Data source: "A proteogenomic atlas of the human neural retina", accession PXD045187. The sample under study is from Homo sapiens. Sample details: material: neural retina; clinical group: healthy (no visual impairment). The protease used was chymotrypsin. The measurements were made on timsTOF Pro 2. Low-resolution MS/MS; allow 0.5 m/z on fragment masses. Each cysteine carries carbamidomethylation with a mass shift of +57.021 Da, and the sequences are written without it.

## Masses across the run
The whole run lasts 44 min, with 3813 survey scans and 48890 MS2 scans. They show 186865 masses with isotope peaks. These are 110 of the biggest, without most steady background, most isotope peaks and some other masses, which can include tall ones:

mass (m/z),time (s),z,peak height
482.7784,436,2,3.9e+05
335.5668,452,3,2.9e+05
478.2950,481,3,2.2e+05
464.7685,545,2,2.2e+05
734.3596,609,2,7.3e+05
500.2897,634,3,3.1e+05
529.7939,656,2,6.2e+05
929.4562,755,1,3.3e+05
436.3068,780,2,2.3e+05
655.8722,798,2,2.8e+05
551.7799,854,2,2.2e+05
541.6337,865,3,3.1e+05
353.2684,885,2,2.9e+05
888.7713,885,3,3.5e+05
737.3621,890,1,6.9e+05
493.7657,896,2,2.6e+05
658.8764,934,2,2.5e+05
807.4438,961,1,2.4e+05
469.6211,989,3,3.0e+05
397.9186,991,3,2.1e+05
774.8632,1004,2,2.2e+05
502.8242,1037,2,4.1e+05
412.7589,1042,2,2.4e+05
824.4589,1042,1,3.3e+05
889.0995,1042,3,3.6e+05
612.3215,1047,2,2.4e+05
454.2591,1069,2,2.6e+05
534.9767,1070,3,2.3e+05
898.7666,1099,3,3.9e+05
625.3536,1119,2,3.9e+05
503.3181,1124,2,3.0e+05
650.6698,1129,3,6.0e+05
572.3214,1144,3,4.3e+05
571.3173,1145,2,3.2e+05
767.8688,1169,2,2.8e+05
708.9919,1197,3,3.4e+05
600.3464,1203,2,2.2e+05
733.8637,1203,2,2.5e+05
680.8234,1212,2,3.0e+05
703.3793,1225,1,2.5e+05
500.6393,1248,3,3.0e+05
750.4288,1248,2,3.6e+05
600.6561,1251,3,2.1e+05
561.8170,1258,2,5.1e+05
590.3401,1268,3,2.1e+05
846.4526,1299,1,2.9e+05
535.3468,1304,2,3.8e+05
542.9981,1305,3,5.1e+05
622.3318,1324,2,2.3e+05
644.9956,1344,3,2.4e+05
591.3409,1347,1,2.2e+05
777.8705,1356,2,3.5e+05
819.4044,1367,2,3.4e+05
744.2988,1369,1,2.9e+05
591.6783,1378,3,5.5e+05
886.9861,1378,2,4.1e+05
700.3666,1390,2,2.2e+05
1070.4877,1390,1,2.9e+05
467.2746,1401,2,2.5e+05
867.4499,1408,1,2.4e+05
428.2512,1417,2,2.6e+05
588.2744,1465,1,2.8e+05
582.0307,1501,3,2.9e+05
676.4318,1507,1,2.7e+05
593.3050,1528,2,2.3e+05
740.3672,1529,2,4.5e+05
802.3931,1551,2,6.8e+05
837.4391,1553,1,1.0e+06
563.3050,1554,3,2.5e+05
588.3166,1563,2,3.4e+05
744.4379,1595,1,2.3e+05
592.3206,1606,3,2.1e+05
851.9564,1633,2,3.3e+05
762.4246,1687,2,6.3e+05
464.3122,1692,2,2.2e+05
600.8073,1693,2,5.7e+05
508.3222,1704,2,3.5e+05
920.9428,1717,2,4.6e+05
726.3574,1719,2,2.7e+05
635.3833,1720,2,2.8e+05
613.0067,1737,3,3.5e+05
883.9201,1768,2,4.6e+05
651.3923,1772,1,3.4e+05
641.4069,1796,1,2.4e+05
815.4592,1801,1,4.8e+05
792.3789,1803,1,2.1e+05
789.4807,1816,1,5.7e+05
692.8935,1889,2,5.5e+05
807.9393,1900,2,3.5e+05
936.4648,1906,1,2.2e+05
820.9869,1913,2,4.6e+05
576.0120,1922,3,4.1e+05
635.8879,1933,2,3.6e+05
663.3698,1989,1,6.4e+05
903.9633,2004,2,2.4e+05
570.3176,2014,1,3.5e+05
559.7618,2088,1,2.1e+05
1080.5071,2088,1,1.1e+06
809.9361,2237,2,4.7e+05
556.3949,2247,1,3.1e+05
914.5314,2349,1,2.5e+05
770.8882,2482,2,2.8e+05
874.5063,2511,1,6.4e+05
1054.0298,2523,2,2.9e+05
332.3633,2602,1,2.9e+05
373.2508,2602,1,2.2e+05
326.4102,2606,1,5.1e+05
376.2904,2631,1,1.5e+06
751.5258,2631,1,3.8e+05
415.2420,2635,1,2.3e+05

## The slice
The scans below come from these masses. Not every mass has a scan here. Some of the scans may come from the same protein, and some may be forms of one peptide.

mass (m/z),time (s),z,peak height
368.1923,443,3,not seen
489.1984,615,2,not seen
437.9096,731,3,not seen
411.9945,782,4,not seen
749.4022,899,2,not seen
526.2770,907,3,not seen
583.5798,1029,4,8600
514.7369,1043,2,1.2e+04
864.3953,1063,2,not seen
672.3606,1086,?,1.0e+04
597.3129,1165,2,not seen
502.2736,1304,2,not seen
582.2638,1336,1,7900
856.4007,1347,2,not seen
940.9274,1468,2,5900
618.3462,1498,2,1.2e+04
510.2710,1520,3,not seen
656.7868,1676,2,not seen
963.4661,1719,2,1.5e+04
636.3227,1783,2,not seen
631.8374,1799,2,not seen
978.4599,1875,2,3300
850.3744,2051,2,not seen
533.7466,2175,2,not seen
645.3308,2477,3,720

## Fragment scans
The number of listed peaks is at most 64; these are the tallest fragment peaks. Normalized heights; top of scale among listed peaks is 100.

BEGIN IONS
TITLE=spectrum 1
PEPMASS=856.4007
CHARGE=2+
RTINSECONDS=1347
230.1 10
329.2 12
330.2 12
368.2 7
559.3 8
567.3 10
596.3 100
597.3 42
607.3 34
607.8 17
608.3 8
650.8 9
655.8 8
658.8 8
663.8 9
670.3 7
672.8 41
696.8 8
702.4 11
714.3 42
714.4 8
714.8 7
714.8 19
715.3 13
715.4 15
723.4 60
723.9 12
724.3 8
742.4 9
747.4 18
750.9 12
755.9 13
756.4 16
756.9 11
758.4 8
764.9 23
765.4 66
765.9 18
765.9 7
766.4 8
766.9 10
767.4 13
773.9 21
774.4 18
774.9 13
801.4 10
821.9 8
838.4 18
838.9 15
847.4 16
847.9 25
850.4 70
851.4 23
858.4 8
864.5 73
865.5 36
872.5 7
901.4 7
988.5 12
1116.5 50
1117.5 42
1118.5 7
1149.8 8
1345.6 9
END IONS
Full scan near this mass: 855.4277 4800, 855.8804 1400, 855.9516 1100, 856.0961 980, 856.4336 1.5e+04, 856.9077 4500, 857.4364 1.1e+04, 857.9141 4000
Annotated peaks: 368.2 (y3 +TTF) | 596.3 (y5 +PM) | 230.1 (b2 +TQ) | 329.2 (b3 +V) | 714.3 (b6 +QTR) | 801.4 (b7 +S) | 872.5 (b8 +A) | 1116.5 (b10 +DE) | 607.3 (b11++ +P) | 672.8 (b12++ +M) | 723.4 (b13++ +T) | 773.9 (b14++ +T) | 847.4 (prec-H2O++) | 597.3 (y5 M+1) | 1117.5 (b10 M+1)
Possible sequences:
#1 TQVQTRSADEPMTTF (confidence 0.98)

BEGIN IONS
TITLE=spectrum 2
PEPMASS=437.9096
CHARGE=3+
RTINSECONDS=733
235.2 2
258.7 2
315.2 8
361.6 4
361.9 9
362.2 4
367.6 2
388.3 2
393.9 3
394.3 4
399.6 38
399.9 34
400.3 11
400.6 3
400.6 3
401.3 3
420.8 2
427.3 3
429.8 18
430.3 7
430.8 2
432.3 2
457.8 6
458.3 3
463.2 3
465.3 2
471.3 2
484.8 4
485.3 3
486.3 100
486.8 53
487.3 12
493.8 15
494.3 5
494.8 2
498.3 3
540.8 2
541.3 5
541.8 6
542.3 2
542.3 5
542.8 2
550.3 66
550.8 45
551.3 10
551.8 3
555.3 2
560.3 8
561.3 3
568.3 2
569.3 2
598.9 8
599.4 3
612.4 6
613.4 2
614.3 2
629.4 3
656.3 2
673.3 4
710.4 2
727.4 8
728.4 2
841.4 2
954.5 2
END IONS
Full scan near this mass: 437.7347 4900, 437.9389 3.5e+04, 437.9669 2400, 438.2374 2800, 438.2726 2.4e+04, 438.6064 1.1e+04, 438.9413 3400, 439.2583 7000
Annotated peaks: 629.4 (y5) | 457.8 (y8++ +GLD) | 486.3 (y9++ +G) | 550.3 (y10++ +K) | 598.9 (y11++ +P) | 568.3 (b6) | 498.3 (y4-NH3) | 612.4 (y5-NH3) | 727.4 (y6-NH3) | 399.6 (b8++ or y11+++) | 613.4 (y5-NH3 M+1) | 728.4 (y6-NH3 M+1)
Possible sequences:
#1 DPKGGLDNARRL (confidence 0.99)

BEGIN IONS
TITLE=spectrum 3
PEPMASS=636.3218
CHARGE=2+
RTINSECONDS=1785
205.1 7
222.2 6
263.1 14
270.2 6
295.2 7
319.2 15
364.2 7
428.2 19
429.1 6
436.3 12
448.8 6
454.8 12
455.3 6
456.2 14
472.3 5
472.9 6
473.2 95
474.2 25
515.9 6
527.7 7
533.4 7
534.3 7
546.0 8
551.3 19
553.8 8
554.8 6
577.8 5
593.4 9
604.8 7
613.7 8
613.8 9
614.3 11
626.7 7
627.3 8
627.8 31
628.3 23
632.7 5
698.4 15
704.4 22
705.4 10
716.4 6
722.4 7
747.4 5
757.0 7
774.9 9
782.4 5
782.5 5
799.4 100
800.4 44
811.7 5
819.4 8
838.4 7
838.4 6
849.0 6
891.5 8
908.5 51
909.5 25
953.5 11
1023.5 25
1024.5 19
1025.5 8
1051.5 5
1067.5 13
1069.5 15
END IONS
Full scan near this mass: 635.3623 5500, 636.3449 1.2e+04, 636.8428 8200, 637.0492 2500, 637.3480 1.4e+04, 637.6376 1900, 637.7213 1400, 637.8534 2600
Annotated peaks: 205.1 (y1 +W) | 319.2 (y2 +N) | 473.2 (y4 +PG) | 908.5 (y8) | 454.8 (y8++) | 1023.5 (y9 +D) | 364.2 (b3 +TFD) | 799.4 (b7) | 953.5 (b9 +PG) | 1067.5 (b10 +N) | 456.2 (y4-NH3) | 891.5 (y8-NH3) | 782.5 (b7-NH3) | 627.3 (prec-H2O++) | 474.2 (y4 M+1) | 800.4 (b7 M+1) | 909.5 (y8 M+1) | 1024.5 (y9 M+1)
Possible sequences:
#1 TFDPKPIPGNW (confidence 0.99)

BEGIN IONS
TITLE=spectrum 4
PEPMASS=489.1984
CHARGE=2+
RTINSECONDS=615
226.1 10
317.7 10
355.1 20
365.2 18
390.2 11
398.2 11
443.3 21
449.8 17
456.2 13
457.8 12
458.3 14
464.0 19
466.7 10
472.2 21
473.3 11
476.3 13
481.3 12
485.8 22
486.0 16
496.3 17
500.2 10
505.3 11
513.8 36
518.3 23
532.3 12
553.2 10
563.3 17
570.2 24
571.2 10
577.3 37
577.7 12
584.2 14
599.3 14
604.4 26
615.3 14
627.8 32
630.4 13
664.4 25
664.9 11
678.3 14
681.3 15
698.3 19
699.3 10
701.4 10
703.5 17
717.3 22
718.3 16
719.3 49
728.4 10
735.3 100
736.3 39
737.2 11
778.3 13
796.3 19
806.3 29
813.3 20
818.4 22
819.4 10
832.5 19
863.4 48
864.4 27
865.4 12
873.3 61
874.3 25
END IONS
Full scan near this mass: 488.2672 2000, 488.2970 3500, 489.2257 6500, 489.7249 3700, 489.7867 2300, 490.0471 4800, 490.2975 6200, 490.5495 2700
Annotated peaks: 518.3 (y4) | 678.3 (y5 +C) | 735.3 (y6 +G) | 806.3 (y7 +A) | 863.4 (y8 +G) | 698.3 (b7) | 500.2 (y4-H2O) | 717.3 (y6-H2O) | 226.1 (b3-NH3) | 681.3 (b7-NH3) | 699.3 (b7 M+1) | 736.3 (y6 M+1) | 864.4 (y8 M+1)
Possible sequences:
#1 NGAGCHTNF (confidence 0.99)

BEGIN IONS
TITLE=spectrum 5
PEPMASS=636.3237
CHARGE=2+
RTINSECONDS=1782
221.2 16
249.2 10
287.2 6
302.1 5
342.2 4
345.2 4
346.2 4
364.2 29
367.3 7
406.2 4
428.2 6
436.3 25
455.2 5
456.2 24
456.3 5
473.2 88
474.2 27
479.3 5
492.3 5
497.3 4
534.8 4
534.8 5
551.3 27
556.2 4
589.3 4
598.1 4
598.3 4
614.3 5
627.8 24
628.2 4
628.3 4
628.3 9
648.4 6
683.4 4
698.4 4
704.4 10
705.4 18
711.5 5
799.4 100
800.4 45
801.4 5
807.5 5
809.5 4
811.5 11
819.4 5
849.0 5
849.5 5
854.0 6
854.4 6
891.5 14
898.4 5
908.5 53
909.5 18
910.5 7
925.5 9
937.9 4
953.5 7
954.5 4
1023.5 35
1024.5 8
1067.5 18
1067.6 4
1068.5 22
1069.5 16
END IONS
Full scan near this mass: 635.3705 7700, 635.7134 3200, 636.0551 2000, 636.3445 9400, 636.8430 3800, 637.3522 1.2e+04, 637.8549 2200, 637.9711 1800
Same precursor as scan 3 and at about the same time. The peaks in common include scan 3's b3, b7, b9, b10, y4, y8 and y9.
Annotated peaks: 473.2 (y4) | 683.4 (y6 +PI) | 811.5 (y7 +K) | 406.2 (y7++) | 908.5 (y8 +P) | 1023.5 (y9 +D) | 249.2 (b2 +TF) | 364.2 (b3 +D) | 589.3 (b5 +PK) | 799.4 (b7 +PI) | 953.5 (b9 +PG) | 1067.5 (b10 +N) | 302.1 (y2-NH3) | 455.2 (y4-H2O) | 456.2 (y4-NH3) | 891.5 (y8-NH3) | 346.2 (b3-H2O) | 221.2 (a2) | 925.5 (a9) | 474.2 (y4 M+1) | 800.4 (b7 M+1) | 909.5 (y8 M+1) | 954.5 (b9 M+1) | 1024.5 (y9 M+1)
Possible sequences:
#1 TFDPKPIPGNW (confidence 0.99)

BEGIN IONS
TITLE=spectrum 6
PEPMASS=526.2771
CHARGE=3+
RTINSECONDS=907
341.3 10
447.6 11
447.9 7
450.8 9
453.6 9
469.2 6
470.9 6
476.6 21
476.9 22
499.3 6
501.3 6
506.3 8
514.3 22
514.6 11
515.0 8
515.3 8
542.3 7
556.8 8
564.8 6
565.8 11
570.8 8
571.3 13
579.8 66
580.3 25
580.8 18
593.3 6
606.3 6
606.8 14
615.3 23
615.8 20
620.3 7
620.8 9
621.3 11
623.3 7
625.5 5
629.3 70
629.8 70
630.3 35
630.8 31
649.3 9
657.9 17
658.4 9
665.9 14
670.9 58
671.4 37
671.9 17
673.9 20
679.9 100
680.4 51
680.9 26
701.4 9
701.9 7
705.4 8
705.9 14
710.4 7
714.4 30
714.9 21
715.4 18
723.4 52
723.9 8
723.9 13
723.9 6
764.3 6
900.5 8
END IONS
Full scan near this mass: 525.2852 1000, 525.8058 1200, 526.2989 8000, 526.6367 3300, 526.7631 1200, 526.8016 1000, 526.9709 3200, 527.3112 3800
Annotated peaks: 341.3 (b3 +AIR) | 469.2 (b4 +K) | 900.5 (b8) | 450.8 (b8++) | 579.8 (b10++ +EE) | 629.3 (b11++ +V) | 679.9 (b12++ +T) | 723.4 (b13++ +S) | 670.9 (b12-H2O++)
Possible sequences:
#1 AIRKQSTDEEVTSL (confidence 0.99)

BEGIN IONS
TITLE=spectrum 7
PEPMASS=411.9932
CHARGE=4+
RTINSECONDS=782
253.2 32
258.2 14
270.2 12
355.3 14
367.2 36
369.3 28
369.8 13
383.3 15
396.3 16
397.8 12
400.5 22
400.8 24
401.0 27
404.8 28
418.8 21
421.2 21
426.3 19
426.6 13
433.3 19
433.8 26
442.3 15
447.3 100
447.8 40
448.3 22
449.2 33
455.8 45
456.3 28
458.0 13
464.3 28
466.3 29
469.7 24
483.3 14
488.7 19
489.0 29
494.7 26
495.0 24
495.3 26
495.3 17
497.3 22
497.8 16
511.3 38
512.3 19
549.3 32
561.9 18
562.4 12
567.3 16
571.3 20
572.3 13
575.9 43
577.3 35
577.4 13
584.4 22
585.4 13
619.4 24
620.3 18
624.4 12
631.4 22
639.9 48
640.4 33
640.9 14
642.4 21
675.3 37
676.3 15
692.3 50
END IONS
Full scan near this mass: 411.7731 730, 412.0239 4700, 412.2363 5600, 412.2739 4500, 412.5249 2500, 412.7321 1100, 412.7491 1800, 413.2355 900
Annotated peaks: 367.2 (y3 +KGY) | 495.3 (y4 +K) | 624.4 (y5 +E) | 270.2 (b2 +IR) | 383.3 (b3 +I) | 418.8 (b7++) | 447.3 (b8++ +G) | 511.3 (b9++ +Q) | 575.9 (b10++ +E) | 639.9 (b11++ +K) | 355.3 (a3)
Possible sequences:
#1 IRIPRTVGQEKKGY (confidence 0.99)

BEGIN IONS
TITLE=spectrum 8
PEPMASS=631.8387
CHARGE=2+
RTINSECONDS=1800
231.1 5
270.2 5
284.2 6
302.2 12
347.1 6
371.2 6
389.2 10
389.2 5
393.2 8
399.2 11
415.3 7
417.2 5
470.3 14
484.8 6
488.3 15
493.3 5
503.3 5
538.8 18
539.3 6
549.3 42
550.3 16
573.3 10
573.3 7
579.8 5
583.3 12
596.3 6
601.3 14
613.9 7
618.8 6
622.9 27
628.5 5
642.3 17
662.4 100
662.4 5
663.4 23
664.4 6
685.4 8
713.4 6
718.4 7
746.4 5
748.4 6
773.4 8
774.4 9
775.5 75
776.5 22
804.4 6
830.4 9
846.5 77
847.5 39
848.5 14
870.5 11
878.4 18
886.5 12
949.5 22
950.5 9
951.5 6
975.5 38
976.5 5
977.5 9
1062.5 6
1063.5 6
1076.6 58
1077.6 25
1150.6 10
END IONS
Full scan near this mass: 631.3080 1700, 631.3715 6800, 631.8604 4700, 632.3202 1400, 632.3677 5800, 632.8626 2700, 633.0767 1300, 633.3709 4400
Annotated peaks: 393.2 (y3 +TCL) | 549.3 (y4 +R) | 662.4 (y5 +I) | 775.5 (y6 +L) | 846.5 (y7 +A) | 975.5 (y8 +E) | 1076.6 (y9 +T) | 538.8 (y9++) | 417.2 (b4) | 488.3 (b5 +A) | 601.3 (b6 +L) | 870.5 (b8 +IR) | 270.2 (b3-H2O) | 399.2 (b4-H2O) | 470.3 (b5-H2O) | 583.3 (b6-H2O) | 389.2 (a4) | 573.3 (a6) | 622.9 (prec-H2O++) | 550.3 (y4 M+1) | 776.5 (y6 M+1) | 847.5 (y7 M+1) | 976.5 (y8 M+1) | 1077.6 (y9 M+1)
Possible sequences:
#1 SVTEALIRTCL (confidence 0.99)

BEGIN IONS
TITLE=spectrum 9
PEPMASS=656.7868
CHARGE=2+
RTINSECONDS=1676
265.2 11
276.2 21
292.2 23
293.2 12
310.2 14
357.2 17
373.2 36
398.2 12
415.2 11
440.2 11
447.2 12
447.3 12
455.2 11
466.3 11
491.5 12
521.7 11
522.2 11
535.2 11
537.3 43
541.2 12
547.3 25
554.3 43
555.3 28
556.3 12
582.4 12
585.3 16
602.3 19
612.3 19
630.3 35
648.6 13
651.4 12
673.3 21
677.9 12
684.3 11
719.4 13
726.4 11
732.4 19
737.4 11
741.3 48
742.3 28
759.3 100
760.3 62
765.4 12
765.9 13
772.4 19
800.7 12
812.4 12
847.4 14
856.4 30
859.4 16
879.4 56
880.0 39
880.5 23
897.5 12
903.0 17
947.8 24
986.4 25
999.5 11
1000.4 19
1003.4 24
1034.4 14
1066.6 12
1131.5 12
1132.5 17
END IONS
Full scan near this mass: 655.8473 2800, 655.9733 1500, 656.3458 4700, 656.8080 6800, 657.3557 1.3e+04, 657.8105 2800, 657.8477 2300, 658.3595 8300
Annotated peaks: 310.2 (y2 +QY) | 554.3 (y4 +PF) | 357.2 (b3 +LNE) | 630.3 (b6 +TGD) | 759.3 (b7 +E) | 856.4 (b8 +P) | 1003.4 (b9 +F) | 1131.5 (b10 +Q) | 292.2 (y2-H2O) | 537.3 (y4-NH3) | 612.3 (b6-H2O) | 741.3 (b7-H2O) | 986.4 (b9-NH3) | 440.2 (b4-H2O or y3-NH3) | 760.3 (b7 M+1)
Possible sequences:
#1 LNETGDEPFQY (confidence 0.99)

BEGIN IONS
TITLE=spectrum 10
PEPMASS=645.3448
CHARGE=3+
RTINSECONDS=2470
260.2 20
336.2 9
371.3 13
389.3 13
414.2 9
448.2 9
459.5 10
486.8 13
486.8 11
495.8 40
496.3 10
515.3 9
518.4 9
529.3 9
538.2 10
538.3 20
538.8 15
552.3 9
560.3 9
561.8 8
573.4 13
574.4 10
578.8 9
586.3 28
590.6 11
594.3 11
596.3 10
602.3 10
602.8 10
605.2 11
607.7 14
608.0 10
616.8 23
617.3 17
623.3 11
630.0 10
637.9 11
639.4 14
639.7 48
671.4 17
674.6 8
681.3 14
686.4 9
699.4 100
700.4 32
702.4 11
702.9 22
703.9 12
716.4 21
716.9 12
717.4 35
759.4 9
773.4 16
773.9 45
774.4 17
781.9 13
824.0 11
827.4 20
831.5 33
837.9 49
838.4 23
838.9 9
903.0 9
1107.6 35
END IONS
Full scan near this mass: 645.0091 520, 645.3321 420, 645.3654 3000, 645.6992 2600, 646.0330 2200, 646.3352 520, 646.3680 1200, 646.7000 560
Annotated peaks: 260.2 (y2 +KL) | 389.3 (y3 +E) | 573.4 (y5 +AI) | 702.4 (y6 +E) | 831.5 (y7 +E) | 1107.6 (y9 +YI) | 529.3 (b4) | 586.3 (b5 +G) | 699.4 (b6 +L) | 827.4 (b7 +K) | 495.8 (b8++ +Y) | 552.3 (b9++ +I) | 616.8 (b10++ +E) | 716.9 (b12++ +EA) | 773.4 (b13++ +I) | 837.9 (b14++ +E) | 371.3 (y3-H2O) | 486.8 (b8-H2O++) | 608.0 (b10-H2O++) | 671.4 (a6) | 681.3 (b11++ or b6-H2O) | 639.7 (prec-H2O+++) | 700.4 (b6 M+1)
Possible sequences:
#1 REENGLKYIEEAIEKL (confidence 0.99)

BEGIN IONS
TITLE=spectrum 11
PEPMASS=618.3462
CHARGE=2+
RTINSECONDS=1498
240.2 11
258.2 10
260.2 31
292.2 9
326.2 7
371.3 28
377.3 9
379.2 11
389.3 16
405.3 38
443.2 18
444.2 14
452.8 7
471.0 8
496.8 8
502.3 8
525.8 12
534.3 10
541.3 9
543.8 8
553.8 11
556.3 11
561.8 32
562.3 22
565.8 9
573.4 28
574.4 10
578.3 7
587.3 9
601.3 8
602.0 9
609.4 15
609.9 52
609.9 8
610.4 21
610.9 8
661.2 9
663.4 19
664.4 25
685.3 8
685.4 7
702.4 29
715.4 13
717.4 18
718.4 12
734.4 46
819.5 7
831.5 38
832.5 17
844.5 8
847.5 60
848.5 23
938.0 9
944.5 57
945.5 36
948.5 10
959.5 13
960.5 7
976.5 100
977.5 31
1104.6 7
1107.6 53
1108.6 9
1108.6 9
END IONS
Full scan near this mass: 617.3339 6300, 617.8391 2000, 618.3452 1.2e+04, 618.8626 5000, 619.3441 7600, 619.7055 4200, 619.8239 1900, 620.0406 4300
Relative to scan 10, this peptide measures about 698.33 Da lighter. Recurring here: that scan's y2, y3, y5, y6, y7 and y9.
Annotated peaks: 260.2 (y2 +KL) | 389.3 (y3 +E) | 502.3 (y4 +I) | 573.4 (y5 +A) | 702.4 (y6 +E) | 831.5 (y7 +E) | 944.5 (y8 +I) | 1107.6 (y9 +Y) | 292.2 (b2 +KY) | 405.3 (b3 +I) | 534.3 (b4 +E) | 663.4 (b5 +E) | 734.4 (b6 +A) | 847.5 (b7 +I) | 976.5 (b8 +E) | 1104.6 (b9 +K) | 371.3 (y3-H2O) | 556.3 (y5-NH3) | 685.3 (y6-NH3) | 717.4 (b6-NH3) | 959.5 (b8-NH3) | 543.8 (b9-H2O++) | 377.3 (a3) | 819.5 (a7) | 948.5 (a8) | 609.4 (prec-H2O++) | 574.4 (y5 M+1) | 832.5 (y7 M+1) | 848.5 (b7 M+1) | 945.5 (y8 M+1) | 960.5 (b8-NH3 M+1) | 977.5 (b8 M+1) | 1108.6 (y9 M+1)
Possible sequences:
#1 KYIEEAIEKL (confidence 0.99)

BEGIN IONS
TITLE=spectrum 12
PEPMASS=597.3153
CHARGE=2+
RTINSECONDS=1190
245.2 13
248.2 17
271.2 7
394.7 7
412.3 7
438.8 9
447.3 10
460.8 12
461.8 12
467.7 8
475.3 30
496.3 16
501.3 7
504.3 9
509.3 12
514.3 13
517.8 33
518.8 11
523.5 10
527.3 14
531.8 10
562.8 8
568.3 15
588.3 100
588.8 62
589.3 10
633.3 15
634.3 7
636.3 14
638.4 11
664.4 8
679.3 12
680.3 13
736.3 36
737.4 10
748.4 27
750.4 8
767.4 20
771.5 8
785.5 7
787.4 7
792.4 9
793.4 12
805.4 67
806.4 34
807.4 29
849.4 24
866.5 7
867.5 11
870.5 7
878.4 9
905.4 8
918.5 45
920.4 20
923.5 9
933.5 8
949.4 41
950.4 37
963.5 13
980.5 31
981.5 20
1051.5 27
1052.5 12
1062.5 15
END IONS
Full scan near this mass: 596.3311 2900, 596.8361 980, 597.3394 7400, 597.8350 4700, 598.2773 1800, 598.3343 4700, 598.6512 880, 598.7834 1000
Annotated peaks: 245.2 (y2 +LL) | 501.3 (y4 +QQ) | 638.4 (y5 +H) | 767.4 (y6 +E) | 866.5 (y7 +V) | 923.5 (y8 +G) | 980.5 (y9 +G) | 1051.5 (y10 +A) | 271.2 (b4) | 949.4 (b10) | 1062.5 (b11 +L) | 750.4 (y6-NH3) | 849.4 (y7-NH3) | 905.4 (y8-H2O) | 963.5 (y9-NH3) | 793.4 (a9) | 588.3 (prec-H2O++) | 981.5 (y9 M+1) | 1052.5 (y10 M+1)
Possible sequences:
#1 AAAGGVEHQQLL (confidence 0.99)

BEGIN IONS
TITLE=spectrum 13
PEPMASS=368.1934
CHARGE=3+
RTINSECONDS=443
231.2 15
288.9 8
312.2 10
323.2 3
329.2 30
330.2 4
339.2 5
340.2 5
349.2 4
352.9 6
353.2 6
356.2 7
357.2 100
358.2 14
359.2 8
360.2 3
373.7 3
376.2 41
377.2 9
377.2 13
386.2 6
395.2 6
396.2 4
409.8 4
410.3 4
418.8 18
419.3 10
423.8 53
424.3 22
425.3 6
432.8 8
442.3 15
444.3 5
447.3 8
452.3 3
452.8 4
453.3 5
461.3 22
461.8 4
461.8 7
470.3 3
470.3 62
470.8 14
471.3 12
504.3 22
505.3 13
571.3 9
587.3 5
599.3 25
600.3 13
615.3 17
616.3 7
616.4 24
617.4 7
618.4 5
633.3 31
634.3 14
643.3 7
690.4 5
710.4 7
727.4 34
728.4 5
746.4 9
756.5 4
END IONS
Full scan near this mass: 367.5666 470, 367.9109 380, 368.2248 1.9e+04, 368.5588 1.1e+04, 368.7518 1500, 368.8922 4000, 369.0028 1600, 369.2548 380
Annotated peaks: 376.2 (y3 +HGY) | 504.3 (y4 +K) | 633.3 (y5 +E) | 746.4 (y6 +L) | 373.7 (y6++) | 357.2 (b3 +RAE) | 470.3 (b4 +L) | 599.3 (b5 +E) | 727.4 (b6 +K) | 432.8 (b7++ +H) | 461.3 (b8++ +G) | 615.3 (y5-H2O) | 339.2 (b3-H2O) | 340.2 (b3-NH3) | 423.8 (b7-H2O++) | 329.2 (a3) | 358.2 (b3 M+1) | 377.2 (y3 M+1) | 600.3 (b5 M+1) | 634.3 (y5 M+1)
Possible sequences:
#1 RAELEKHGY (confidence 0.99)

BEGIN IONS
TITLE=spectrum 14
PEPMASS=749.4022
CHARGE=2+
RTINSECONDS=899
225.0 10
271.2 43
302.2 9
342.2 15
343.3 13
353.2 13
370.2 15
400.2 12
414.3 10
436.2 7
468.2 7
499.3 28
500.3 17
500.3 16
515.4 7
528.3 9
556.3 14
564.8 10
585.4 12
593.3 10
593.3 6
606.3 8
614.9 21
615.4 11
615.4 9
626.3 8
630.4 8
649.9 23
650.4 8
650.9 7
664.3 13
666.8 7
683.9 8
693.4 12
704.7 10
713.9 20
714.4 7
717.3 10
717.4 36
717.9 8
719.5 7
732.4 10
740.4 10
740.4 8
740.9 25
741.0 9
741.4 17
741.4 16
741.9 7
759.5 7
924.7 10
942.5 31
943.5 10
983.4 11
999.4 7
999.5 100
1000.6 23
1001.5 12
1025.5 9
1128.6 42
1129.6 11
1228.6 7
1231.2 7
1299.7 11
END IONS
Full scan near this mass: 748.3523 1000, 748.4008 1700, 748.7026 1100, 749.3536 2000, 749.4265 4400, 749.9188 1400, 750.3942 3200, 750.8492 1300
Annotated peaks: 515.4 (y4) | 942.5 (y8) | 999.5 (y9 +G) | 1128.6 (y10 +E) | 564.8 (y10++) | 649.9 (y12++ +AV) | 713.9 (y13++ +Q) | 271.2 (b3 +AQA) | 370.2 (b4 +V) | 499.3 (b5 +E) | 556.3 (b6 +G) | 983.4 (b10) | 683.9 (b13++ +VRK) | 353.2 (b4-NH3) | 342.2 (a4) | 528.3 (a6) | 943.5 (y8 M+1) | 1000.6 (y9 M+1) | 1129.6 (y10 M+1)
Possible sequences:
#1 AQAVEGPSENVRKL (confidence 0.99)

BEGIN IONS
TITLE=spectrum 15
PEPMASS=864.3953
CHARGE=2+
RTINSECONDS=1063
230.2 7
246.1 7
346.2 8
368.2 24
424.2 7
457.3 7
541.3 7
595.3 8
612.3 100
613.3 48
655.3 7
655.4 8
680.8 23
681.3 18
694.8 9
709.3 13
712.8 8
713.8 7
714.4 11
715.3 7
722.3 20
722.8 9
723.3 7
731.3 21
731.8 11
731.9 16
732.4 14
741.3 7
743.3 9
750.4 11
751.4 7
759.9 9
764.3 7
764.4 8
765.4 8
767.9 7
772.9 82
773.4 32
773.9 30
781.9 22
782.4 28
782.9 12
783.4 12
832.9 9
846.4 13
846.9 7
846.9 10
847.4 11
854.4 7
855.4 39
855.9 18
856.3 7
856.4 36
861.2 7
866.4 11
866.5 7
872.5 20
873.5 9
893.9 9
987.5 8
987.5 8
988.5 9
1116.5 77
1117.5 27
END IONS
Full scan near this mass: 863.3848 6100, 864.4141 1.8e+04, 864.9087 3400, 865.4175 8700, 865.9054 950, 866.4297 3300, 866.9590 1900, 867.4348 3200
Relative to scan 1, the neutral mass is about 15.99 Da heavier. Shared peaks include that scan's b2, b6, b8, b10 and y3. Shifted by that mass, divided by the ion's charge: scan 1's b12++ to 680.8, b13++ to 731.3, b14++ to 781.9, y5 to 612.3.
Annotated peaks: 368.2 (y3 +TTF) | 612.3 (y5 +PM[Oxidation]) | 741.3 (y6 +E) | 856.4 (y7 +D) | 230.2 (b2 +TQ) | 457.3 (b4 +VQ) | 714.4 (b6 +TR) | 872.5 (b8 +SA) | 987.5 (b9 +D) | 1116.5 (b10 +E) | 680.8 (b12++ +PM[Oxidation]) | 731.3 (b13++ +T) | 781.9 (b14++ +T) | 595.3 (y5-NH3) | 541.3 (b5-NH3) | 854.4 (b8-H2O) | 855.4 (prec-H2O++) | 613.3 (y5 M+1) | 873.5 (b8 M+1) | 1117.5 (b10 M+1)
Possible sequences:
#1 TQVQTRSADEPM[Oxidation]TTF (confidence 0.98)

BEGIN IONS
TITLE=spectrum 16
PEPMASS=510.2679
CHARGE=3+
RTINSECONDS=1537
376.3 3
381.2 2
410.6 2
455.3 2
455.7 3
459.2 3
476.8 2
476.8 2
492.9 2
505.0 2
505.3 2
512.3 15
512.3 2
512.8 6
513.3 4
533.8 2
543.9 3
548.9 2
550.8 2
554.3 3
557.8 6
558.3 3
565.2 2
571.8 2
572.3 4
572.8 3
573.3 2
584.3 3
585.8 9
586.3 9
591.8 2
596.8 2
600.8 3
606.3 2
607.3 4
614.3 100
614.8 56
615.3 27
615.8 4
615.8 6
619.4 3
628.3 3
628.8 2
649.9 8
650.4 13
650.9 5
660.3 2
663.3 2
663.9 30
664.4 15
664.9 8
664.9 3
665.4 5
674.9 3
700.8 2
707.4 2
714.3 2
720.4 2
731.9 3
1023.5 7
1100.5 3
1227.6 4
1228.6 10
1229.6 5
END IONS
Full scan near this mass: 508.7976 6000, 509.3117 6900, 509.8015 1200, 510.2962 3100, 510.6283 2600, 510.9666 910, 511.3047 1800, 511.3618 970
Annotated peaks: 619.4 (b5) | 1023.5 (b8 +CED) | 512.3 (b8++) | 585.8 (b9++ +F) | 1227.6 (b10 +G) | 614.3 (b10++) | 663.9 (b11++ +V) | 720.4 (b12++ +I)
Possible sequences:
#1 ILHRVCEDFGVIA (confidence 0.99)

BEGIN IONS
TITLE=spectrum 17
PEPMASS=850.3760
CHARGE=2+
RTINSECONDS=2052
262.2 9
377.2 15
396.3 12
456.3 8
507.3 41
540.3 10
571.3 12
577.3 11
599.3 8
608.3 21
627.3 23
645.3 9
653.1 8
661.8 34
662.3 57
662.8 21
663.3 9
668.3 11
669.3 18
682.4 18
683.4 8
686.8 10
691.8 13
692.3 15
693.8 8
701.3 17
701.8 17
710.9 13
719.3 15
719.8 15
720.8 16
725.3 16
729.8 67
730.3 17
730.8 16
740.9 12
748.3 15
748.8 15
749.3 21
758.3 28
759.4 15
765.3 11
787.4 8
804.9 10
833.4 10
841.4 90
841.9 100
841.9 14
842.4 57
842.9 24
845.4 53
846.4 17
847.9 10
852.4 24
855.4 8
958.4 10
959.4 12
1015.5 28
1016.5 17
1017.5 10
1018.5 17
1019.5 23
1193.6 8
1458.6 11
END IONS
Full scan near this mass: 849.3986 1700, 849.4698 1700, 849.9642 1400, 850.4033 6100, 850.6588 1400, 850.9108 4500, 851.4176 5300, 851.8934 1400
Annotated peaks: 627.3 (y5) | 758.3 (y6 +M) | 845.4 (y7 +S) | 958.4 (y8 +I) | 1015.5 (y9 +G) | 653.1 (y11++ +CE) | 701.3 (y12++ +P) | 1458.6 (y13 +G) | 729.8 (y13++) | 396.3 (b4) | 855.4 (b8) | 668.3 (b6-NH3) | 725.3 (b7-NH3) | 841.4 (prec-H2O++) | 759.4 (y6 M+1) | 846.4 (y7 M+1) | 1016.5 (y9 M+1)
Possible sequences:
#1 QIGPCEGISMGDHLW (confidence 0.99)

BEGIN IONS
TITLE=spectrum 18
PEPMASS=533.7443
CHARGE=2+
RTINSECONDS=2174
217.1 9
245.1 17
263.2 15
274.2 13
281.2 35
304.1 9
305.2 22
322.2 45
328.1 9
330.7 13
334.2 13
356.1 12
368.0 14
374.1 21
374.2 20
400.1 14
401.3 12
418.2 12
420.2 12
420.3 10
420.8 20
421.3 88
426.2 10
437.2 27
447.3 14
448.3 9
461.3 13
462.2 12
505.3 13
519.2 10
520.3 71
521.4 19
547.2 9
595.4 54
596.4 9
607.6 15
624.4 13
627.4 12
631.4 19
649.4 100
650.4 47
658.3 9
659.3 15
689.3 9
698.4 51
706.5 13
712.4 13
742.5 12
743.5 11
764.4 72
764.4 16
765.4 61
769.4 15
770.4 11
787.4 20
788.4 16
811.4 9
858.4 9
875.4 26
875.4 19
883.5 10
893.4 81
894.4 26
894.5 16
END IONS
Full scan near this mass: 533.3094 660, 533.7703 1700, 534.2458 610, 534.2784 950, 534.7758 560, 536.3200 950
Annotated peaks: 322.2 (y2 +RF) | 421.3 (y3 +V) | 520.3 (y4 +V) | 649.4 (y5 +E) | 764.4 (y6 +D) | 893.4 (y7 +E) | 447.3 (y7++) | 418.2 (b3 +[Acetyl]-MED) | 547.2 (b4 +E) | 305.2 (y2-NH3) | 631.4 (y5-H2O) | 875.4 (y7-H2O) | 400.1 (b3-H2O) | 883.5 (b7-H2O) | 521.4 (y4 M+1) | 650.4 (y5 M+1) | 894.4 (y7 M+1)
Possible sequences:
#1 [Acetyl]-MEDEVVRF (confidence 0.99)

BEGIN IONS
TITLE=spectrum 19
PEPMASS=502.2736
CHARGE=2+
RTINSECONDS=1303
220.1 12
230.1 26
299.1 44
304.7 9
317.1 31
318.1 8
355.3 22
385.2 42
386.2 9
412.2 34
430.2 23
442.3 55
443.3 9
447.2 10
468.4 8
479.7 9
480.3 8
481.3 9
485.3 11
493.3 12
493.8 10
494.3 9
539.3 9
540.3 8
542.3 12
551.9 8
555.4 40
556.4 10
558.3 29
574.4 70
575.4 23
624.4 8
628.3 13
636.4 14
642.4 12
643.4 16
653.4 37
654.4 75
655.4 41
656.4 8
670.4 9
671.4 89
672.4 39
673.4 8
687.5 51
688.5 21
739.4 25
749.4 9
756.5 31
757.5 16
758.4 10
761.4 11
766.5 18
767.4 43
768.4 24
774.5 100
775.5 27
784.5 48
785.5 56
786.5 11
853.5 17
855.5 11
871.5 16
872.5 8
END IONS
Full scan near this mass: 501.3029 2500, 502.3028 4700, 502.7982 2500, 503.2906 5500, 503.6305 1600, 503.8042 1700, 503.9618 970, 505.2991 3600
Annotated peaks: 317.1 (y4) | 574.4 (y6 +KE) | 774.5 (y8 +IS) | 230.1 (b2 +TQ) | 430.2 (b4 +IS) | 558.3 (b5 +K) | 687.5 (b6 +E) | 872.5 (b9 +AGG) | 299.1 (y4-H2O) | 412.2 (b4-H2O) | 855.5 (b9-NH3) | 493.3 (prec-H2O++) | 575.4 (y6 M+1) | 688.5 (b6 M+1) | 775.5 (y8 M+1)
Possible sequences:
#1 TQISKEAGGL (confidence 0.95)

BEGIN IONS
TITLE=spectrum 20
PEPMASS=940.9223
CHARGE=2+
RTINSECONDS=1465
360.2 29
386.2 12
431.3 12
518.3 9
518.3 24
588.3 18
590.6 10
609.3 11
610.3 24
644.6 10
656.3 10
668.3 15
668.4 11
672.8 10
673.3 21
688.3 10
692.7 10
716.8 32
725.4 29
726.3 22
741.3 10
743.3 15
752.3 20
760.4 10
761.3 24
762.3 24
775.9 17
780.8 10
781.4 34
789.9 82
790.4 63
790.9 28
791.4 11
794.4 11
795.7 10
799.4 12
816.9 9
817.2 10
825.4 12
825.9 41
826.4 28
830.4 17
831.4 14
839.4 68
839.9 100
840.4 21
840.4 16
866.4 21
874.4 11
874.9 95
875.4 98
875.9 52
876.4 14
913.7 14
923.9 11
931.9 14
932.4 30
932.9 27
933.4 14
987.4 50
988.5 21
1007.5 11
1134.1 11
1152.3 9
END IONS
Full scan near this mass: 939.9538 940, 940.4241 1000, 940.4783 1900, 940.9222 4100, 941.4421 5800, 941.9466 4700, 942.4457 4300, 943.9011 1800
Annotated peaks: 360.2 (y4) | 431.3 (y5 +A) | 518.3 (y6 +S) | 1007.5 (y10) | 673.3 (b6) | 760.4 (b7 +S) | 874.4 (b8 +N) | 987.4 (b9 +I) | 789.9 (b15++) | 839.4 (b16++ +V) | 874.9 (b17++ +A) | 932.4 (prec-H2O++) | 988.5 (b9 M+1)
Possible sequences:
#1 TGFHETSNINDFSAGVAN (confidence 0.99)

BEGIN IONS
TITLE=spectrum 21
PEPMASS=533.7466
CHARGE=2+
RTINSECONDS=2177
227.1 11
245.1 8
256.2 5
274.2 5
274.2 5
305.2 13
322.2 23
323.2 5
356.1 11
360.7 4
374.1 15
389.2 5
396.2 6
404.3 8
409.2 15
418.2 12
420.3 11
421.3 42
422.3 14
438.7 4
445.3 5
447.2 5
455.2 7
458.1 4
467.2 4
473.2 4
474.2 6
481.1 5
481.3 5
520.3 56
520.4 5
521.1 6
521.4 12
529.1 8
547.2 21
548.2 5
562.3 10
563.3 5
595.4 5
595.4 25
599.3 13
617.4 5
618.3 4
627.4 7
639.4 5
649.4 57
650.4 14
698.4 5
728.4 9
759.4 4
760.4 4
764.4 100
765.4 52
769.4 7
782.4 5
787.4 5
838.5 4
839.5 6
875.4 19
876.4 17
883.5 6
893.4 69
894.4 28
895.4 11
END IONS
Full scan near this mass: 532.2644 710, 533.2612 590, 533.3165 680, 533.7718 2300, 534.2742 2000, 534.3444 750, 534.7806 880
The same precursor as scan 18 and at about the same time. Shared peaks include that scan's b4, y2, y3, y4, y5, y6, y7 and y7++.
Annotated peaks: 322.2 (y2 +RF) | 421.3 (y3 +V) | 520.3 (y4 +V) | 649.4 (y5 +E) | 764.4 (y6 +D) | 893.4 (y7 +E) | 447.2 (y7++) | 418.2 (b3 +[Acetyl]-MED) | 547.2 (b4 +E) | 305.2 (y2-NH3) | 404.3 (y3-NH3) | 875.4 (y7-H2O) | 883.5 (b7-H2O) | 422.3 (y3 M+1) | 548.2 (b4 M+1) | 650.4 (y5 M+1) | 765.4 (y6 M+1) | 894.4 (y7 M+1)
Possible sequences:
#1 [Acetyl]-MEDEVVRF (confidence 0.99)

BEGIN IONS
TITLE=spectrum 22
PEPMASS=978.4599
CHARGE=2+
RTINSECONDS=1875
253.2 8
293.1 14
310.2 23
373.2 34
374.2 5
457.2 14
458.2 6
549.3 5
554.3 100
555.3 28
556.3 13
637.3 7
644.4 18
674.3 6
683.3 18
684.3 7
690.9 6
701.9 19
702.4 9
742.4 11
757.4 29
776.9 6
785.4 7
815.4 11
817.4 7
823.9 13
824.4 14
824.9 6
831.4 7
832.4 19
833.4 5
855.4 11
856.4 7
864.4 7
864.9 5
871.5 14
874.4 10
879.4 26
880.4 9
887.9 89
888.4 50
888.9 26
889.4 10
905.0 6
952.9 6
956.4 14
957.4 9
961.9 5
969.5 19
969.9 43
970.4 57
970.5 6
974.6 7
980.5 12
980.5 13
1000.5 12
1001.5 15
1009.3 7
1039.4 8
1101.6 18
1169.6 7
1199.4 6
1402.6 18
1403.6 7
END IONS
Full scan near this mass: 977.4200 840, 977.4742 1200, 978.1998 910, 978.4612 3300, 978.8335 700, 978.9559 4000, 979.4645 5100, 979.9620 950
Against scan 9, this peptide measures about 643.35 Da heavier. The peaks in common include that scan's y2 and y4. Moved by the same mass: that scan's b3 to 1000.5 (b8 here), b7 to 1402.6 (b12 here).
Annotated peaks: 310.2 (y2 +QY) | 457.2 (y3 +F) | 554.3 (y4 +P) | 683.3 (y5 +E) | 855.4 (y7 +GD) | 956.4 (y8 +T) | 1199.4 (y10 +NE) | 644.4 (b5) | 757.4 (b6 +L) | 871.5 (b7 +N) | 1000.5 (b8 +E) | 1101.6 (b9 +T) | 637.3 (b11++ +GD) | 1402.6 (b12 +E) | 701.9 (b12++) | 823.9 (b14++ +PF) | 887.9 (b15++ +Q) | 293.1 (y2-NH3) | 253.2 (b2-NH3) | 969.9 (prec-H2O++) | 970.4 (prec-NH3++) | 555.3 (y4 M+1) | 684.3 (y5 M+1) | 856.4 (y7 M+1) | 957.4 (y8 M+1) | 1403.6 (b12 M+1)
Possible sequences:
#1 IRTCLLNETGDEPFQY (confidence 0.99)

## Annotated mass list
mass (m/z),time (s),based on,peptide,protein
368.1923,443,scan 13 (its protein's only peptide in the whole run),RAELEKHGY,SEM1 (rests on one peptide)
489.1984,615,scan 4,NGAGCHTNF,GLUL
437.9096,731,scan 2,DPKGGLDNARRL,GLUL
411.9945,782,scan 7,IRIPRTVGQEKKGY,GLUL
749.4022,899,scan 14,AQAVEGPSENVRKL,UQCRC1
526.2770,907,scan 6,AIRKQSTDEEVTSL,TCEA1
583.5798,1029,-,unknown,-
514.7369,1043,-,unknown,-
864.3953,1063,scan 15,TQVQTRSADEPM[Oxidation]TTF,TCEA1
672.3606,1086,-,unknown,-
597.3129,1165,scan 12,AAAGGVEHQQLL,UQCRC1
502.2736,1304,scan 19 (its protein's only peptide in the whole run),TQISKEAGGL,GRM7 (rests on one peptide)
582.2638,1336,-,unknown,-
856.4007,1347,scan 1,TQVQTRSADEPMTTF,TCEA1
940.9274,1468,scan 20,TGFHETSNINDFSAGVAN,GLUL
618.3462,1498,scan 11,KYIEEAIEKL,GLUL
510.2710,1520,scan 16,ILHRVCEDFGVIA,GLUL
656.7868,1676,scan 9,LNETGDEPFQY,GLUL
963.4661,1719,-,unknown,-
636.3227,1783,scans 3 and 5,TFDPKPIPGNW,GLUL
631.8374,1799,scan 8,SVTEALIRTCL,GLUL
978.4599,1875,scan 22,IRTCLLNETGDEPFQY,GLUL
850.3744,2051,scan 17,QIGPCEGISMGDHLW,GLUL
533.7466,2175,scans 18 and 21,[Acetyl]-MEDEVVRF,TCEA1
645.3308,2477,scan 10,REENGLKYIEEAIEKL,GLUL

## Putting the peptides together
- Scans 1, 6, 15, 18 and 21: 3 peptides of Transcription elongation factor A protein 1 (TCEA1, P23193). These scans cover residues 1-8, 52-65 and 274-288 of its 301 residues.
- Scans 2, 3, 4, 5, 7, 8, 9, 10, 11, 16, 17, 20 and 22: 12 peptides of Glutamine synthetase (GLUL, P15104). These scans cover residues 205-219, 224-256, 262-277, 289-318, 323-336 and 350-371 of its 373 residues.
- Scans 12 and 14: 2 peptides of Cytochrome b-c1 complex subunit 1, mitochondrial (UQCRC1, P31930). These scans cover residues 198-211 and 232-243 of its 480 residues.